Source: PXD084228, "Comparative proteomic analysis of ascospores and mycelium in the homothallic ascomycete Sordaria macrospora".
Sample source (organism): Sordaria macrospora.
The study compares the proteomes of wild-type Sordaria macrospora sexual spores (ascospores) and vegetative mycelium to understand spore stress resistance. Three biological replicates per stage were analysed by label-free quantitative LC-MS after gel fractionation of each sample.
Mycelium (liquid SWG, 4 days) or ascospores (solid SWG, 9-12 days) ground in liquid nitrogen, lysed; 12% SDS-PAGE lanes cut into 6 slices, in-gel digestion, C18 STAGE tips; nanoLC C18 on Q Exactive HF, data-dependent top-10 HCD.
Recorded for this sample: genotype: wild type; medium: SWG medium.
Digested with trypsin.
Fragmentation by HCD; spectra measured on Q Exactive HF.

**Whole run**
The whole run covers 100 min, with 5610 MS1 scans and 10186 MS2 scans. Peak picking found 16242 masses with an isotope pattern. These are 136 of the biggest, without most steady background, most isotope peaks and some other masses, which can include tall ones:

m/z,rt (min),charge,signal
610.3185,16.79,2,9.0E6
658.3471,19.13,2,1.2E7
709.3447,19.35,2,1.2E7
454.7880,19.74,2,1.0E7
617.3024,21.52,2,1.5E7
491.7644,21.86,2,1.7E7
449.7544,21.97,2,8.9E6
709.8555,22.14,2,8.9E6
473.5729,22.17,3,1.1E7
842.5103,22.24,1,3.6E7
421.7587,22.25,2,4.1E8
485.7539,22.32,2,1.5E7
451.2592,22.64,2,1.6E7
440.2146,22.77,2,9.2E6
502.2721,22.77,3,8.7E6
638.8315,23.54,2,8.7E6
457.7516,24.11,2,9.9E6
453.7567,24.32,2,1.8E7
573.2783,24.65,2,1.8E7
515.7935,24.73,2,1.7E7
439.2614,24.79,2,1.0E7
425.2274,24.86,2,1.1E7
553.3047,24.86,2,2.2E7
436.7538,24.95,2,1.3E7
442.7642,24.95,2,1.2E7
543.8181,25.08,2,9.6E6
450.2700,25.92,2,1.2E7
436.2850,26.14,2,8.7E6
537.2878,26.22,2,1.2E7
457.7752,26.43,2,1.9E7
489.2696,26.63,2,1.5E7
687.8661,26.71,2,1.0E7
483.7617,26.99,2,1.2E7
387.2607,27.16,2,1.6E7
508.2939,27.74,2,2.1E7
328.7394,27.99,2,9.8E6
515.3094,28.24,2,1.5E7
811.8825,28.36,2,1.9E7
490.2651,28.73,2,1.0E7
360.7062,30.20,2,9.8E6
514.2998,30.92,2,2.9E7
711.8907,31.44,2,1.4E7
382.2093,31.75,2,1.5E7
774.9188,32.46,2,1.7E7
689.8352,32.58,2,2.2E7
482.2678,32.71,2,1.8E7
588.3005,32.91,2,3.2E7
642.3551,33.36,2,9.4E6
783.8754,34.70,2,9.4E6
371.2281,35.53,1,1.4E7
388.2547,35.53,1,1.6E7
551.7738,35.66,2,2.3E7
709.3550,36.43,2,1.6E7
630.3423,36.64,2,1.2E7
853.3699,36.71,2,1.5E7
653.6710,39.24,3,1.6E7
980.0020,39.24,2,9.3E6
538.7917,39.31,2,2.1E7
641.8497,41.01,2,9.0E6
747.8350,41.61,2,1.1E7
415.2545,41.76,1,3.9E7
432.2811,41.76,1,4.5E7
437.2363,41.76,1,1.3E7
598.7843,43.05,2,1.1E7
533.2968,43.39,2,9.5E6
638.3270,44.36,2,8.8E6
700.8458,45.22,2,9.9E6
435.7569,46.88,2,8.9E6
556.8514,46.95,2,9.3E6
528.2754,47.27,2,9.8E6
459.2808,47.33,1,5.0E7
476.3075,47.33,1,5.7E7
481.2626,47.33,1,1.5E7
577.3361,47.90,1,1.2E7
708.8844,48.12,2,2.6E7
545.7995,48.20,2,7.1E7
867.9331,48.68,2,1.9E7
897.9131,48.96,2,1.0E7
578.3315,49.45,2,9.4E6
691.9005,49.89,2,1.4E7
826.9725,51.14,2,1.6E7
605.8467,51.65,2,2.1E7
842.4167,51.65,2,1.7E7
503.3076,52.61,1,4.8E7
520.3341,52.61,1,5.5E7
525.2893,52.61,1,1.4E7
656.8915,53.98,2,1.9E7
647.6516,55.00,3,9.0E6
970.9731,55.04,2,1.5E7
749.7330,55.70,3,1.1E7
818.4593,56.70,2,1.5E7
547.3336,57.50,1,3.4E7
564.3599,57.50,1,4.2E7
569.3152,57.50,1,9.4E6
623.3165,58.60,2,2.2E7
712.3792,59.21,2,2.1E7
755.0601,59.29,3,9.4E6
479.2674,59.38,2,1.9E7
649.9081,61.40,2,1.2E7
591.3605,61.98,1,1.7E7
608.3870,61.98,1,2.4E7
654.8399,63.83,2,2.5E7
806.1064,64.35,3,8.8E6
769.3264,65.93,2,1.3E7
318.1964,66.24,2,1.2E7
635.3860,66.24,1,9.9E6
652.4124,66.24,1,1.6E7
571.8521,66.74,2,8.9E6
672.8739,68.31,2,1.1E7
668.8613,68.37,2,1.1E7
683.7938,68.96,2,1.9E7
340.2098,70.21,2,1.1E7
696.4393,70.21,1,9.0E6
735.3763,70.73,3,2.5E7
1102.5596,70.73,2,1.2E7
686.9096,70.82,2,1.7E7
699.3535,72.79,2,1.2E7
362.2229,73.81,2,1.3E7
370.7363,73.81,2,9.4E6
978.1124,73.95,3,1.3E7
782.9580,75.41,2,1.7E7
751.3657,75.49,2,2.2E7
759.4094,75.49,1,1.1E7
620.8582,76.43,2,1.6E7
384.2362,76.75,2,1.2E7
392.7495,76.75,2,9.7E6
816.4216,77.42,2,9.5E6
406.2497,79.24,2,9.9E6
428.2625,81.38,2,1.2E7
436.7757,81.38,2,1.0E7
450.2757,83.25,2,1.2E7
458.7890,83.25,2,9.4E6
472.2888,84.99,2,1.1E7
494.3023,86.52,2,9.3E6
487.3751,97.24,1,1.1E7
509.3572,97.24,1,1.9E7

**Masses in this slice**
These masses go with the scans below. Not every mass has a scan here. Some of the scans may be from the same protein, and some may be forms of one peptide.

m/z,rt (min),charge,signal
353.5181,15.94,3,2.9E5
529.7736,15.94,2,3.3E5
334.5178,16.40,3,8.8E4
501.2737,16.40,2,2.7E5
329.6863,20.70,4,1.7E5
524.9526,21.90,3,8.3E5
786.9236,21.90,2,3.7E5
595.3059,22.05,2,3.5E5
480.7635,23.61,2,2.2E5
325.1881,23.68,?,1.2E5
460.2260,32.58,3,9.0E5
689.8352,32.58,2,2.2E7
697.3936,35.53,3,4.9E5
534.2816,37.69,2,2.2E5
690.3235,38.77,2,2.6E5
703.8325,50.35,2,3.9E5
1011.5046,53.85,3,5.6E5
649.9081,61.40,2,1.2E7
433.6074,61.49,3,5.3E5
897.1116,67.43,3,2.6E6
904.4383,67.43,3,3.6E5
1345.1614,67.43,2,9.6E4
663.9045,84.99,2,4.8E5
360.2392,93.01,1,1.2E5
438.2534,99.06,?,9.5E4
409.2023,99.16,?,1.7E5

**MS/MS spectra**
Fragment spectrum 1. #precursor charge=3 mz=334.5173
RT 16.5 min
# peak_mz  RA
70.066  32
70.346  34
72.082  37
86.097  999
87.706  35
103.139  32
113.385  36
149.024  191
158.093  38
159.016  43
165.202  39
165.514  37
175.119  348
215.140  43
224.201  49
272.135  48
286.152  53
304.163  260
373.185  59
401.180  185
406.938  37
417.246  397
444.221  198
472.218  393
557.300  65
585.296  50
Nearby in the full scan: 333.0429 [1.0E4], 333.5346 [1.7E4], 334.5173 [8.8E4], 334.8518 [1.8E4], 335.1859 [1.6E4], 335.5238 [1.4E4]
Top candidate: DREAILER, probability 0.99
Marked peaks: {"imm L/I": 86.097, "y1-NH3": 158.093, "y1": 175.119, "b2": 272.135, "y2-H2O": 286.152, "y2": 304.163, "a3": 373.185, "b3": 401.180, "y3": 417.246, "a4": 444.221, "b4": 472.218, "b5": 585.296}

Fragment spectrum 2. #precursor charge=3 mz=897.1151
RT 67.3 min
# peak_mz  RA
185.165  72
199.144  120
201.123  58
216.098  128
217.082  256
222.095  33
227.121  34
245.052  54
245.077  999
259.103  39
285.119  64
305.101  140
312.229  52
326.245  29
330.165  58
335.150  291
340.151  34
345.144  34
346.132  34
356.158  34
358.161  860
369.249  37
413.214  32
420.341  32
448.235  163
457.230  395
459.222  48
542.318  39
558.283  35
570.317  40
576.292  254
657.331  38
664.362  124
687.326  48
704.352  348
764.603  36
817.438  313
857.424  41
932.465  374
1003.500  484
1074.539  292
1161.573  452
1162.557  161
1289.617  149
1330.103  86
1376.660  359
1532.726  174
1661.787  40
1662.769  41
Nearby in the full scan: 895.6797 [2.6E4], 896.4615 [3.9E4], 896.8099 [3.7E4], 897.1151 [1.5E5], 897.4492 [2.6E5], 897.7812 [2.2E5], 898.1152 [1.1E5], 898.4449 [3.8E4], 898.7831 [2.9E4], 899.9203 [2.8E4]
Top candidate: DELVLSGNSLEGVSQSAADIQQIC(cam)R, probability 0.99
Marked peaks: {"int LS": 201.123, "int SQ": 216.098, "a2": 217.082, "b2": 245.077, "int SGN": 259.103, "int LVL": 326.245, "a3": 330.165, "y2": 335.150, "b3-H2O": 340.151, "int SAAD": 345.144, "b3": 358.161, "y3": 448.235, "b4": 457.230, "a5": 542.318, "y4-H2O": 558.283, "b5": 570.317, "y4": 576.292, "y5-NH3": 687.326, "y5": 704.352, "y6": 817.438, "y7": 932.465, "y8": 1003.500, "y9": 1074.539, "y10": 1161.573, "y12": 1376.660, "y15": 1661.787}

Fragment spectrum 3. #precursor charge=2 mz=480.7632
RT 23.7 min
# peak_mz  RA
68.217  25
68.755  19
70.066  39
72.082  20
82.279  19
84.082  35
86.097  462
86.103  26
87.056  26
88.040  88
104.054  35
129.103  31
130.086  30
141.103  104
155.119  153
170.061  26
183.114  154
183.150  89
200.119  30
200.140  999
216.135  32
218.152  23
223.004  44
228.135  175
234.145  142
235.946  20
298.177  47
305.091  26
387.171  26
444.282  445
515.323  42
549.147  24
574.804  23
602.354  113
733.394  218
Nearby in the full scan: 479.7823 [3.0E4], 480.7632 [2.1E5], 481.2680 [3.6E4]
Top candidate: NIMSAPLSK, probability 0.99
Marked peaks: {"imm P": 70.066, "imm K-NH3": 84.082, "imm L/I": 86.097, "a1": 87.056, "imm M": 104.054, "y1-H2O": 129.103, "y1-NH3": 130.086, "a2": 200.140, "y2-H2O": 216.135, "b2": 228.135, "y2": 234.145, "int PLS": 298.177, "int MSAP": 387.171, "y4": 444.282, "y5": 515.323, "y6": 602.354, "y7": 733.394}

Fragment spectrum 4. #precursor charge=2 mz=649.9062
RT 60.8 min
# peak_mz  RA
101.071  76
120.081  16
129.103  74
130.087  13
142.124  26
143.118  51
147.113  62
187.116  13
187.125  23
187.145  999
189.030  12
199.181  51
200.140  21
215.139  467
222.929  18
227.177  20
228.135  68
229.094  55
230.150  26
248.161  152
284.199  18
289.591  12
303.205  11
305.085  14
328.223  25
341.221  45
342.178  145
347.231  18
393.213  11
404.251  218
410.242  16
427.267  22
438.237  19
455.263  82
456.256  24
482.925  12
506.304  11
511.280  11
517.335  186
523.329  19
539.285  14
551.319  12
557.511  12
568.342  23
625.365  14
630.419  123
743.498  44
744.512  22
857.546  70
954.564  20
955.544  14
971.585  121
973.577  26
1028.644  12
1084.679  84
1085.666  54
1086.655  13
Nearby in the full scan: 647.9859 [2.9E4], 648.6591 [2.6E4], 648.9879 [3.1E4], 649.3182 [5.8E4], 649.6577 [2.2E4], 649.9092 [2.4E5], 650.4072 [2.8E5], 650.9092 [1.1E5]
Top candidate: TLINNLIIGVTK, probability 0.99
Marked peaks: {"y1-H2O": 129.103, "y1-NH3": 130.087, "y1": 147.113, "a2": 187.145, "int LI-CO": 199.181, "int IN-CO": 200.140, "b2": 215.139, "int LI": 227.177, "int IN": 228.135, "int NN": 229.094, "y2-H2O": 230.150, "y2": 248.161, "int IIG": 284.199, "b3": 328.223, "int LIN": 341.221, "int INN": 342.178, "y3": 347.231, "y4": 404.251, "int LINN": 455.263, "y5": 517.335, "b5-NH3": 539.285, "y6": 630.419, "y7": 743.498, "y8": 857.546, "y9-NH3": 954.564, "y9": 971.585, "y10": 1084.679}

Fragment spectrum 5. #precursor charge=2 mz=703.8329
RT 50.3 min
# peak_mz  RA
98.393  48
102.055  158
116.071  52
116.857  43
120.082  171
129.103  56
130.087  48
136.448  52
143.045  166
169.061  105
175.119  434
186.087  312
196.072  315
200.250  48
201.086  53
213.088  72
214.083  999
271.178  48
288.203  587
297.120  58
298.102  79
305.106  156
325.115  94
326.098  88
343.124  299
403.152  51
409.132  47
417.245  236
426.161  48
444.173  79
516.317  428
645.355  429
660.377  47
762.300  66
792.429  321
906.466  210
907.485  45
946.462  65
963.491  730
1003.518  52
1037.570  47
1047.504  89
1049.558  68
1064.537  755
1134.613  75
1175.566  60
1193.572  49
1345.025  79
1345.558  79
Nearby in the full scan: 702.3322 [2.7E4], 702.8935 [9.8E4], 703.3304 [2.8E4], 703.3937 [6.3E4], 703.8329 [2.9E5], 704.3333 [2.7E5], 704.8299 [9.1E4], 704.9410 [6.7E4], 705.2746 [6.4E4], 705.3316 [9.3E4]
Top candidate: (fo)-NAETGNFEVEIR, probability 0.85
Marked peaks: {"imm E": 102.055, "imm F": 120.082, "b1": 143.045, "y1": 175.119, "a2": 186.087, "b2-H2O": 196.072, "int AE": 201.086, "b2": 214.083, "y2-NH3": 271.178, "y2": 288.203, "b3-H2O": 325.115, "b3-NH3": 326.098, "b3": 343.124, "y3": 417.245, "b4-H2O": 426.161, "b4": 444.173, "y4": 516.317, "y5": 645.355, "b7": 762.300, "y6": 792.429, "y7": 906.466, "y8-NH3": 946.462, "y8": 963.491, "y9-NH3": 1047.504, "y9": 1064.537, "y10-H2O": 1175.566, "y10": 1193.572}

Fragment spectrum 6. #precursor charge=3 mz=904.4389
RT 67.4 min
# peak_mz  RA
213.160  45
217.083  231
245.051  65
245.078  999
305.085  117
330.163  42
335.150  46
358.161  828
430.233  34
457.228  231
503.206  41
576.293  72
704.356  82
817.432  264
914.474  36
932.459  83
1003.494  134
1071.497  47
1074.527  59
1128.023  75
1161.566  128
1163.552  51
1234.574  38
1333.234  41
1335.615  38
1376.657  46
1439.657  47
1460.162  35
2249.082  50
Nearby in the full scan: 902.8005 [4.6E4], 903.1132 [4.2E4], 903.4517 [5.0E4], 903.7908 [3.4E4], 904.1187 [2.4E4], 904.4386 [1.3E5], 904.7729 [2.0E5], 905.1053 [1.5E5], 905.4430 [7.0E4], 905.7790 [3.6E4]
Compared with scan 2, the neutral mass is about 21.97 Da heavier. Shared peaks include that scan's y4, y5, y6, y7, y8, y9, y10 and y12.
Top candidate: DELVLSGNSLEGVSQSAADIQQIC(cam)R plus a sodium ion in place of a proton (+21.982 Da), site not determined, probability 0.90
Marked peaks: {"int LV": 213.160, "a2": 217.083, "b2": 245.078, "a3": 330.163, "y2": 335.150, "b3": 358.161, "b4": 457.228, "y4": 576.293, "y5": 704.356, "y6": 817.432, "y7": 932.459, "y8": 1003.494, "y20²⁺": 1071.497, "y9": 1074.527, "y21²⁺": 1128.023, "y10": 1161.566, "b13": 1335.615, "y12": 1376.657}

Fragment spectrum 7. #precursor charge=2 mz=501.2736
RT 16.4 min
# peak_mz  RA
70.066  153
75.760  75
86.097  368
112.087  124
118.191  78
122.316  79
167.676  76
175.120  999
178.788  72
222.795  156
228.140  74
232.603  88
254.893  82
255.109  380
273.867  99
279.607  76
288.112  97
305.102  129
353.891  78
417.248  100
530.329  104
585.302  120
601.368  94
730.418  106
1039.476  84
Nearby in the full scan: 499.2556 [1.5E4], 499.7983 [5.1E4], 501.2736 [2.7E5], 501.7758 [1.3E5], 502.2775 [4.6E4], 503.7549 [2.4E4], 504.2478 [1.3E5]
The same neutral mass as scan 1, at another charge and at about the same time. Shared peaks include that scan's b5, y1 and y3.
Top candidate: DREAILER, probability 0.99
Marked peaks: {"imm L/I": 86.097, "imm R-NH3": 112.087, "y1": 175.120, "b2-NH3": 255.109, "y3": 417.248, "y4": 530.329, "b5": 585.302, "y5": 601.368, "y6": 730.418}

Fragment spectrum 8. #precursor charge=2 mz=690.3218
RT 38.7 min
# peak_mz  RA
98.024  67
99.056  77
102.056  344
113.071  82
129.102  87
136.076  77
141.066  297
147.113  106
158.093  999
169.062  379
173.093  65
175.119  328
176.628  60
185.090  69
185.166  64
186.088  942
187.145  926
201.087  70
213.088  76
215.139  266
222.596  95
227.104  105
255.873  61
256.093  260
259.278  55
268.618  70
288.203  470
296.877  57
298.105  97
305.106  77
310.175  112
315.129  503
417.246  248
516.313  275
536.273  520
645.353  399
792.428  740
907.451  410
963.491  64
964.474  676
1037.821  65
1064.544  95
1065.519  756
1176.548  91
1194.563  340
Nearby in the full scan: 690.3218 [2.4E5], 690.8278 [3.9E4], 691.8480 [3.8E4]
Against scan 5, this peptide measures about 27.02 Da lighter. Shared peaks include that scan's y1, y2, y3, y4, y5 and y6.
Top candidate: NAETGN(deam)FEVEIR, probability 0.99
Marked peaks: {"imm E": 102.056, "a2": 158.093, "b2-NH3": 169.062, "int AE-CO": 173.093, "y1": 175.119, "b2": 186.088, "int AE": 201.087, "y2": 288.203, "b3-NH3": 298.105, "b3": 315.129, "y3": 417.246, "y4": 516.313, "y5": 645.353, "y6": 792.428, "y7": 907.451, "y8": 964.474, "y9": 1065.519, "y10-H2O": 1176.548, "y10": 1194.563}

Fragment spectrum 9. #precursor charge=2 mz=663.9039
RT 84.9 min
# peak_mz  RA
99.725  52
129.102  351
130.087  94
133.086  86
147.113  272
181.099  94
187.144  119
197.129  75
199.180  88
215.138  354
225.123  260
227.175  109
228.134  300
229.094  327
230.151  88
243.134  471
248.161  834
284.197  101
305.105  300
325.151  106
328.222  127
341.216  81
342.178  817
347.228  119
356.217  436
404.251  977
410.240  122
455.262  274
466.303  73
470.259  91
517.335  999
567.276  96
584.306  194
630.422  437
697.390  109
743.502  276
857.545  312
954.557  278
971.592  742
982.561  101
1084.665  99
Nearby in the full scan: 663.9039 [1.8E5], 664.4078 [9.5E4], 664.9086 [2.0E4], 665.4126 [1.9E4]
Compared with scan 4, the neutral mass is about 28.00 Da heavier. Recurring here: scan 4's y3, y4, y5, y6, y7, y8, y9 and y10. Moved by the same mass: scan 4's b2 to 243.134, b3 to 356.217.
Top candidate: (fo)-TLINNLIIGVTK, probability 0.85
Marked peaks: {"y1-H2O": 129.102, "y1-NH3": 130.087, "y1": 147.113, "int LI-CO": 199.180, "a2": 215.138, "b2-H2O": 225.123, "int LI": 227.175, "int IN": 228.134, "int NN": 229.094, "y2-H2O": 230.151, "b2": 243.134, "y2": 248.161, "int IIG": 284.197, "a3": 328.222, "int LIN": 341.216, "int INN": 342.178, "y3": 347.228, "b3": 356.217, "y4": 404.251, "int LINN": 455.262, "b4": 470.259, "y5": 517.335, "b5-NH3": 567.276, "b5": 584.306, "y6": 630.422, "b6": 697.390, "y7": 743.502, "y8": 857.545, "y9-NH3": 954.557, "y9": 971.592, "y10": 1084.665}

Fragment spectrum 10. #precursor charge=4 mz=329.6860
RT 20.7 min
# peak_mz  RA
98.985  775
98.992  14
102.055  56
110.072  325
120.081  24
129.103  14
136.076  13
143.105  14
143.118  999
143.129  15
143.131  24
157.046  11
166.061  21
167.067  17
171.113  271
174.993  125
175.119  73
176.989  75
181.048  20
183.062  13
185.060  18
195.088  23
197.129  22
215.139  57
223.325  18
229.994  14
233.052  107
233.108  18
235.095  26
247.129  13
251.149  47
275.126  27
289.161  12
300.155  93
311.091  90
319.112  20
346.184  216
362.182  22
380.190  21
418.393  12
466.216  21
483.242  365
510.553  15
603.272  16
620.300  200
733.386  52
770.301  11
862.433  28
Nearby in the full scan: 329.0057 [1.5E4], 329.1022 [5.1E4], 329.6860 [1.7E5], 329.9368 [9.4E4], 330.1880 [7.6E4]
Top candidate: GIIGLEIHHGNR, probability 0.99
Marked peaks: {"imm E": 102.055, "imm H": 110.072, "a2": 143.118, "b2": 171.113, "y1": 175.119, "int HG": 195.088, "int HH-CO": 247.129, "int IH": 251.149, "int HH": 275.126, "y2": 289.161, "int GLE": 300.155, "y3": 346.184, "int EIH-H2O": 362.182, "int EIH": 380.190, "y4-NH3": 466.216, "y4": 483.242, "y5-NH3": 603.272, "y5": 620.300, "y6": 733.386, "y7": 862.433}

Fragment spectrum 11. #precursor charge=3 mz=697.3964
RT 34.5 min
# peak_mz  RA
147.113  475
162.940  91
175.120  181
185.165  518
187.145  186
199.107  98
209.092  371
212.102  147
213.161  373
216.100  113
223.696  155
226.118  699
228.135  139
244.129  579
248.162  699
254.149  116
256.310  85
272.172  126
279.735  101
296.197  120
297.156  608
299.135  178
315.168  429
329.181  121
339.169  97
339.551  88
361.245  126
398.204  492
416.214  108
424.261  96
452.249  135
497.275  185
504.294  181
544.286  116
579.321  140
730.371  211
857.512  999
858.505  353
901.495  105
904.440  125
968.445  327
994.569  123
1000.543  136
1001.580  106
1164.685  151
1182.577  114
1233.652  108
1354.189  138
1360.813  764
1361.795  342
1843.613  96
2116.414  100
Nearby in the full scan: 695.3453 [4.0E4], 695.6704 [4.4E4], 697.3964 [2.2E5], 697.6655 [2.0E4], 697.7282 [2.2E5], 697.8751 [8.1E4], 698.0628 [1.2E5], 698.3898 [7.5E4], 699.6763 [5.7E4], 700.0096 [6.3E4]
Top candidate: DKATGASVPVGIHPSNVVITK, probability 0.99
Marked peaks: {"y1": 147.113, "int VI-CO": 185.165, "int VI": 213.161, "int GAS": 216.100, "b2-H2O": 226.118, "b2": 244.129, "y2": 248.162, "int PVG": 254.149, "int VPV": 296.197, "b3-H2O": 297.156, "int PSN": 299.135, "b3": 315.168, "y3": 361.245, "b4-H2O": 398.204, "b4": 416.214, "int PSNVV": 497.275, "int PVGIH": 504.294, "b8": 730.371, "y8": 857.512, "y9": 994.569, "y11": 1164.685, "b13": 1233.652, "y13": 1360.813}

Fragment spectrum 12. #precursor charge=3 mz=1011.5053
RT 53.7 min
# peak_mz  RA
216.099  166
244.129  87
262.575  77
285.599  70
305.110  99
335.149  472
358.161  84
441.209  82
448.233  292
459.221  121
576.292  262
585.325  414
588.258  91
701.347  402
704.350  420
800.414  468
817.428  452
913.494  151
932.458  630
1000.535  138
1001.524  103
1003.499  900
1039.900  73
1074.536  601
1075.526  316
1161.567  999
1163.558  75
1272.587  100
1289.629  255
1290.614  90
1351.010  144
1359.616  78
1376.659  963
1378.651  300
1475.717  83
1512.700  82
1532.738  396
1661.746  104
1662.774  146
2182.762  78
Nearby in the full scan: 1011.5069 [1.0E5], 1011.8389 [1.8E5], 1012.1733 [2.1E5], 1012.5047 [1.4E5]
Relative to scan 2, this peptide measures about 343.17 Da heavier. The peaks in common include that scan's y4, y5, y6, y7, y8, y9, y10 and y12. Shifted by that mass: scan 2's b2 to 588.258 (b5 here), b3 to 701.347 (b6 here), b4 to 800.414 (b7 here), b5 to 913.494 (b8 here).
Top candidate: SQKDELVLSGNSLEGVSQSAADIQQIC(cam)R, probability 0.99
Marked peaks: {"b2": 216.099, "int KD": 244.129, "y2": 335.149, "int DEL": 358.161, "b4-H2O": 441.209, "y3": 448.233, "b4": 459.221, "y4": 576.292, "b5": 588.258, "b6": 701.347, "y5": 704.350, "b7": 800.414, "y6": 817.428, "b8": 913.494, "y7": 932.458, "b9": 1000.535, "y8": 1003.499, "y9": 1074.536, "y10": 1161.567, "y11-NH3": 1272.587, "y11": 1289.629, "y12-NH3": 1359.616, "y12": 1376.659, "y13": 1475.717, "y14": 1532.738}

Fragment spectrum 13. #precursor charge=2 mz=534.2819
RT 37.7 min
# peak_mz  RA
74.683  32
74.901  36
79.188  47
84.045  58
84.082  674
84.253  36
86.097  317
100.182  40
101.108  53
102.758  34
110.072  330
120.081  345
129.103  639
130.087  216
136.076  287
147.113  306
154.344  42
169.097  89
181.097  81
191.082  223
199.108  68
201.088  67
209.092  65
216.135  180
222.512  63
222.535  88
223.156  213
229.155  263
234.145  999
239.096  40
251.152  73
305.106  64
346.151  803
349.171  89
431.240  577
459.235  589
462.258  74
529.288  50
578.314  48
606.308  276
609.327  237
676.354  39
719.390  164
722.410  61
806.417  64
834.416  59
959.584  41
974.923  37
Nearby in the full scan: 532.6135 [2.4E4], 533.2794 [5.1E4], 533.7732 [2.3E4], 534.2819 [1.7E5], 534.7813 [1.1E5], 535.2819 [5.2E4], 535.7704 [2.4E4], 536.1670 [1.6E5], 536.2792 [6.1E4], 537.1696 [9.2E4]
Top candidate: KGC(cam)DFLISK, probability 0.90
Marked peaks: {"imm K-NH3": 84.082, "imm L/I": 86.097, "a1": 101.108, "imm F": 120.081, "y1-H2O": 129.103, "y1-NH3": 130.087, "y1": 147.113, "b2-NH3": 169.097, "y2-H2O": 216.135, "y2": 234.145, "b3": 346.151, "y6": 722.410, "b7": 834.416}

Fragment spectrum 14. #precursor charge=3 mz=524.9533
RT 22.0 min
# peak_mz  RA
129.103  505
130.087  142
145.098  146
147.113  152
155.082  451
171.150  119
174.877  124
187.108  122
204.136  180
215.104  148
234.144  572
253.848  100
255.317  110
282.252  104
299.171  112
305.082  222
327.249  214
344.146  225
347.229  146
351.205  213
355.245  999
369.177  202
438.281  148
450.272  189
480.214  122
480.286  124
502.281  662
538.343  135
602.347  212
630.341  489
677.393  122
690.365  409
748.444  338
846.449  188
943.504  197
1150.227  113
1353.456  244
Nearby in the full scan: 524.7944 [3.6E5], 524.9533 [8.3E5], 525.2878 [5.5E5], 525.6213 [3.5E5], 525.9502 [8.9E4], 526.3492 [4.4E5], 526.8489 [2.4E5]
Top candidate: RVVM(ox)QPGVDVEISK, probability 0.99
Marked peaks: {"y1-H2O": 129.103, "y1-NH3": 130.087, "y1": 147.113, "int PG": 155.082, "int VD-CO": 187.108, "int VD": 215.104, "y2": 234.144, "a3": 327.249, "int DVE": 344.146, "y3": 347.229, "b3": 355.245, "int PGVD": 369.177, "b4-CH4SO": 438.281, "b4": 502.281, "a5": 602.347, "b5": 630.341, "y6": 690.365, "y8": 846.449, "y9": 943.504}

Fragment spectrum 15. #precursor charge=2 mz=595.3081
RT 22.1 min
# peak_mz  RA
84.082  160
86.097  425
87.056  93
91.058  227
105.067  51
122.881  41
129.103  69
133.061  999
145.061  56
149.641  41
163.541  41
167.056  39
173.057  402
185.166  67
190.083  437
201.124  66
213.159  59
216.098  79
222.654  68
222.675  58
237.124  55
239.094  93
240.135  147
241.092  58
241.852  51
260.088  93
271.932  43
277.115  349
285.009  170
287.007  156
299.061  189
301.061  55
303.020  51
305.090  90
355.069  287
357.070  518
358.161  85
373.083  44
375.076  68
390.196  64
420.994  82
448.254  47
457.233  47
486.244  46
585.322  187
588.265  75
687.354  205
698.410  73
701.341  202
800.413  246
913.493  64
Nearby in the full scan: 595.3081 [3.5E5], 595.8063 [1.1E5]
Compared with scan 12, this peptide measures about 1842.89 Da lighter. Recurring here: that scan's b2, b5, b6, b7 and b8.
Top candidate: SQKDELVLSGN, probability 0.99
Marked peaks: {"imm K-NH3": 84.082, "imm L/I": 86.097, "imm N": 87.056, "y1": 133.061, "int SG": 145.061, "y2-NH3": 173.057, "int LV-CO": 185.166, "y2": 190.083, "int LS": 201.124, "int LV": 213.159, "b2": 216.098, "y3-NH3": 260.088, "y3": 277.115, "int DEL": 358.161, "y4": 390.196, "b8-H2O²⁺": 448.254, "int DELV": 457.233, "y6-NH3": 585.322, "b5": 588.265, "b6": 701.341, "b7": 800.413, "b8": 913.493}

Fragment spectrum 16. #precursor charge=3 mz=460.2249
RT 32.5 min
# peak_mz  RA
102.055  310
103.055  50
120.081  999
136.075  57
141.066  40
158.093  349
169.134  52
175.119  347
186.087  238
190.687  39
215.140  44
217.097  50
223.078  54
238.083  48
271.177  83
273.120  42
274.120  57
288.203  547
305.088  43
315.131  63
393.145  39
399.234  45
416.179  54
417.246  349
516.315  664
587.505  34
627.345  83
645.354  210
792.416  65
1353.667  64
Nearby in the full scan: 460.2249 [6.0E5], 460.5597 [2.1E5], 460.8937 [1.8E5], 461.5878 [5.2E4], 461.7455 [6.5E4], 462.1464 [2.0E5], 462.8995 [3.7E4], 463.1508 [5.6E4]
Relative to scan 8, this peptide measures about 0.98 Da lighter. Shared peaks include that scan's b2, b3, y1, y2, y3, y4, y5 and y6.
Top candidate: NAETGNFEVEIR, probability 0.99
Marked peaks: {"imm E": 102.055, "imm F": 120.081, "a2": 158.093, "y1": 175.119, "b2": 186.087, "y2-NH3": 271.177, "int TGN": 273.120, "y2": 288.203, "b3": 315.131, "y3-H2O": 399.234, "b4": 416.179, "y3": 417.246, "y4": 516.315, "y5-H2O": 627.345, "y5": 645.354, "y6": 792.416}

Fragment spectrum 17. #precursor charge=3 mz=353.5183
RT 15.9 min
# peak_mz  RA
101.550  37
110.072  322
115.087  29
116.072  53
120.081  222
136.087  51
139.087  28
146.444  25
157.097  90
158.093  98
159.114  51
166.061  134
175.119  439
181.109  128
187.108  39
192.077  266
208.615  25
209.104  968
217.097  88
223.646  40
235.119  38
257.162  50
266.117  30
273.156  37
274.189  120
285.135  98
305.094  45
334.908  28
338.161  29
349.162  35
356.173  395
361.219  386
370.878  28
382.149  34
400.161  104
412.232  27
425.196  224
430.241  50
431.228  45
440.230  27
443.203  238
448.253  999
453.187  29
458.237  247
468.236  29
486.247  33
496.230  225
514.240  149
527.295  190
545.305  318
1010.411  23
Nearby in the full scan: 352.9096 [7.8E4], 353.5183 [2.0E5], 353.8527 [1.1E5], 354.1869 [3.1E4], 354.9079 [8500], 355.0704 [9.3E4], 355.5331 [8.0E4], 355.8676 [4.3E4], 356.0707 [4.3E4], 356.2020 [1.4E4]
Top candidate: AHFSAPSSVR, probability 0.99
Marked peaks: {"imm H": 110.072, "imm F": 120.081, "y1-NH3": 158.093, "int SV-CO": 159.114, "y1": 175.119, "a2": 181.109, "int SV": 187.108, "b2": 209.104, "y2-NH3": 257.162, "y5²⁺": 273.156, "y2": 274.189, "int HF": 285.135, "b3-H2O": 338.161, "b3": 356.173, "y3": 361.219, "b4-H2O": 425.196, "y4-H2O": 430.241, "y4-NH3": 431.228, "b4": 443.203, "y4": 448.253, "a5": 486.247, "b5-H2O": 496.230, "b5": 514.240, "y5-H2O": 527.295, "y5": 545.305}

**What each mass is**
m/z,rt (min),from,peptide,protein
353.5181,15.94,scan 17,AHFSAPSSVR,KOW domain-containing protein (A0A8S8ZH19)
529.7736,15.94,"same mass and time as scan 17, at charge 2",AHFSAPSSVR,KOW domain-containing protein (A0A8S8ZH19)
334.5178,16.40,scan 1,DREAILER,KOW domain-containing protein (A0A8S8ZH19)
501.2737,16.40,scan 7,DREAILER,KOW domain-containing protein (A0A8S8ZH19)
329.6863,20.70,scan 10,GIIGLEIHHGNR,Large ribosomal subunit protein uL6 alpha-beta domain-containing protein (A0A8S9A2S4)
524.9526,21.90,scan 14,RVVM(ox)QPGVDVEISK,Large ribosomal subunit protein uL6 alpha-beta domain-containing protein (A0A8S9A2S4)
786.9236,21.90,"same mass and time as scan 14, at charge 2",RVVM(ox)QPGVDVEISK,Large ribosomal subunit protein uL6 alpha-beta domain-containing protein (A0A8S9A2S4)
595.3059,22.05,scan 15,SQKDELVLSGN,Large ribosomal subunit protein uL6 alpha-beta domain-containing protein (A0A8S9A2S4)
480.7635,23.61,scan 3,NIMSAPLSK,KOW domain-containing protein (A0A8S8ZH19)
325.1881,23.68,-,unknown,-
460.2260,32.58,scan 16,NAETGNFEVEIR,Large ribosomal subunit protein uL6 alpha-beta domain-containing protein (A0A8S9A2S4)
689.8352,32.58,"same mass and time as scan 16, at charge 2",NAETGNFEVEIR,Large ribosomal subunit protein uL6 alpha-beta domain-containing protein (A0A8S9A2S4)
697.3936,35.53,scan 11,DKATGASVPVGIHPSNVVITK,KOW domain-containing protein (A0A8S8ZH19)
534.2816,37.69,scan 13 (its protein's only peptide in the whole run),KGC(cam)DFLISK,Terpene cyclase/mutase family member (A0A8S8ZYV0) (rests on one peptide)
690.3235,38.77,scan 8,NAETGN(deam)FEVEIR,Large ribosomal subunit protein uL6 alpha-beta domain-containing protein (A0A8S9A2S4)
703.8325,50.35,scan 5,(fo)-NAETGNFEVEIR,Large ribosomal subunit protein uL6 alpha-beta domain-containing protein (A0A8S9A2S4)
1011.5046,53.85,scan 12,SQKDELVLSGNSLEGVSQSAADIQQIC(cam)R,Large ribosomal subunit protein uL6 alpha-beta domain-containing protein (A0A8S9A2S4)
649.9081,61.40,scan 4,TLINNLIIGVTK,Large ribosomal subunit protein uL6 alpha-beta domain-containing protein (A0A8S9A2S4)
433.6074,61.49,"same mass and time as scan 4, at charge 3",TLINNLIIGVTK,Large ribosomal subunit protein uL6 alpha-beta domain-containing protein (A0A8S9A2S4)
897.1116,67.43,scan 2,DELVLSGNSLEGVSQSAADIQQIC(cam)R,Large ribosomal subunit protein uL6 alpha-beta domain-containing protein (A0A8S9A2S4)
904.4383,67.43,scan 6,DELVLSGNSLEGVSQSAADIQQIC(cam)R with a sodium ion in place of a proton (+21.982 Da) (unlocalised),Large ribosomal subunit protein uL6 alpha-beta domain-containing protein (A0A8S9A2S4)
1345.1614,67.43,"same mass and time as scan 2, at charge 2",DELVLSGNSLEGVSQSAADIQQIC(cam)R,Large ribosomal subunit protein uL6 alpha-beta domain-containing protein (A0A8S9A2S4)
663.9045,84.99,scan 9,(fo)-TLINNLIIGVTK,Large ribosomal subunit protein uL6 alpha-beta domain-containing protein (A0A8S9A2S4)
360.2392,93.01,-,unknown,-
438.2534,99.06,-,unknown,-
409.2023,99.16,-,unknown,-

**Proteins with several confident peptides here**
- Scans 1, 3, 7, 11 and 17: 4 peptides of KOW domain-containing protein (SMACR_07803, A0A8S8ZH19). These scans cover residues 114-123, 125-133, 184-204 and 210-217 of its 232 residues.
- Scans 2, 4, 5, 6, 8, 9, 10, 12, 14, 15 and 16: 7 peptides of Large ribosomal subunit protein uL6 alpha-beta domain-containing protein (SMACR_04274, A0A8S9A2S4). These scans cover residues 51-62, 73-84, 106-117 and 127-168 of its 193 residues.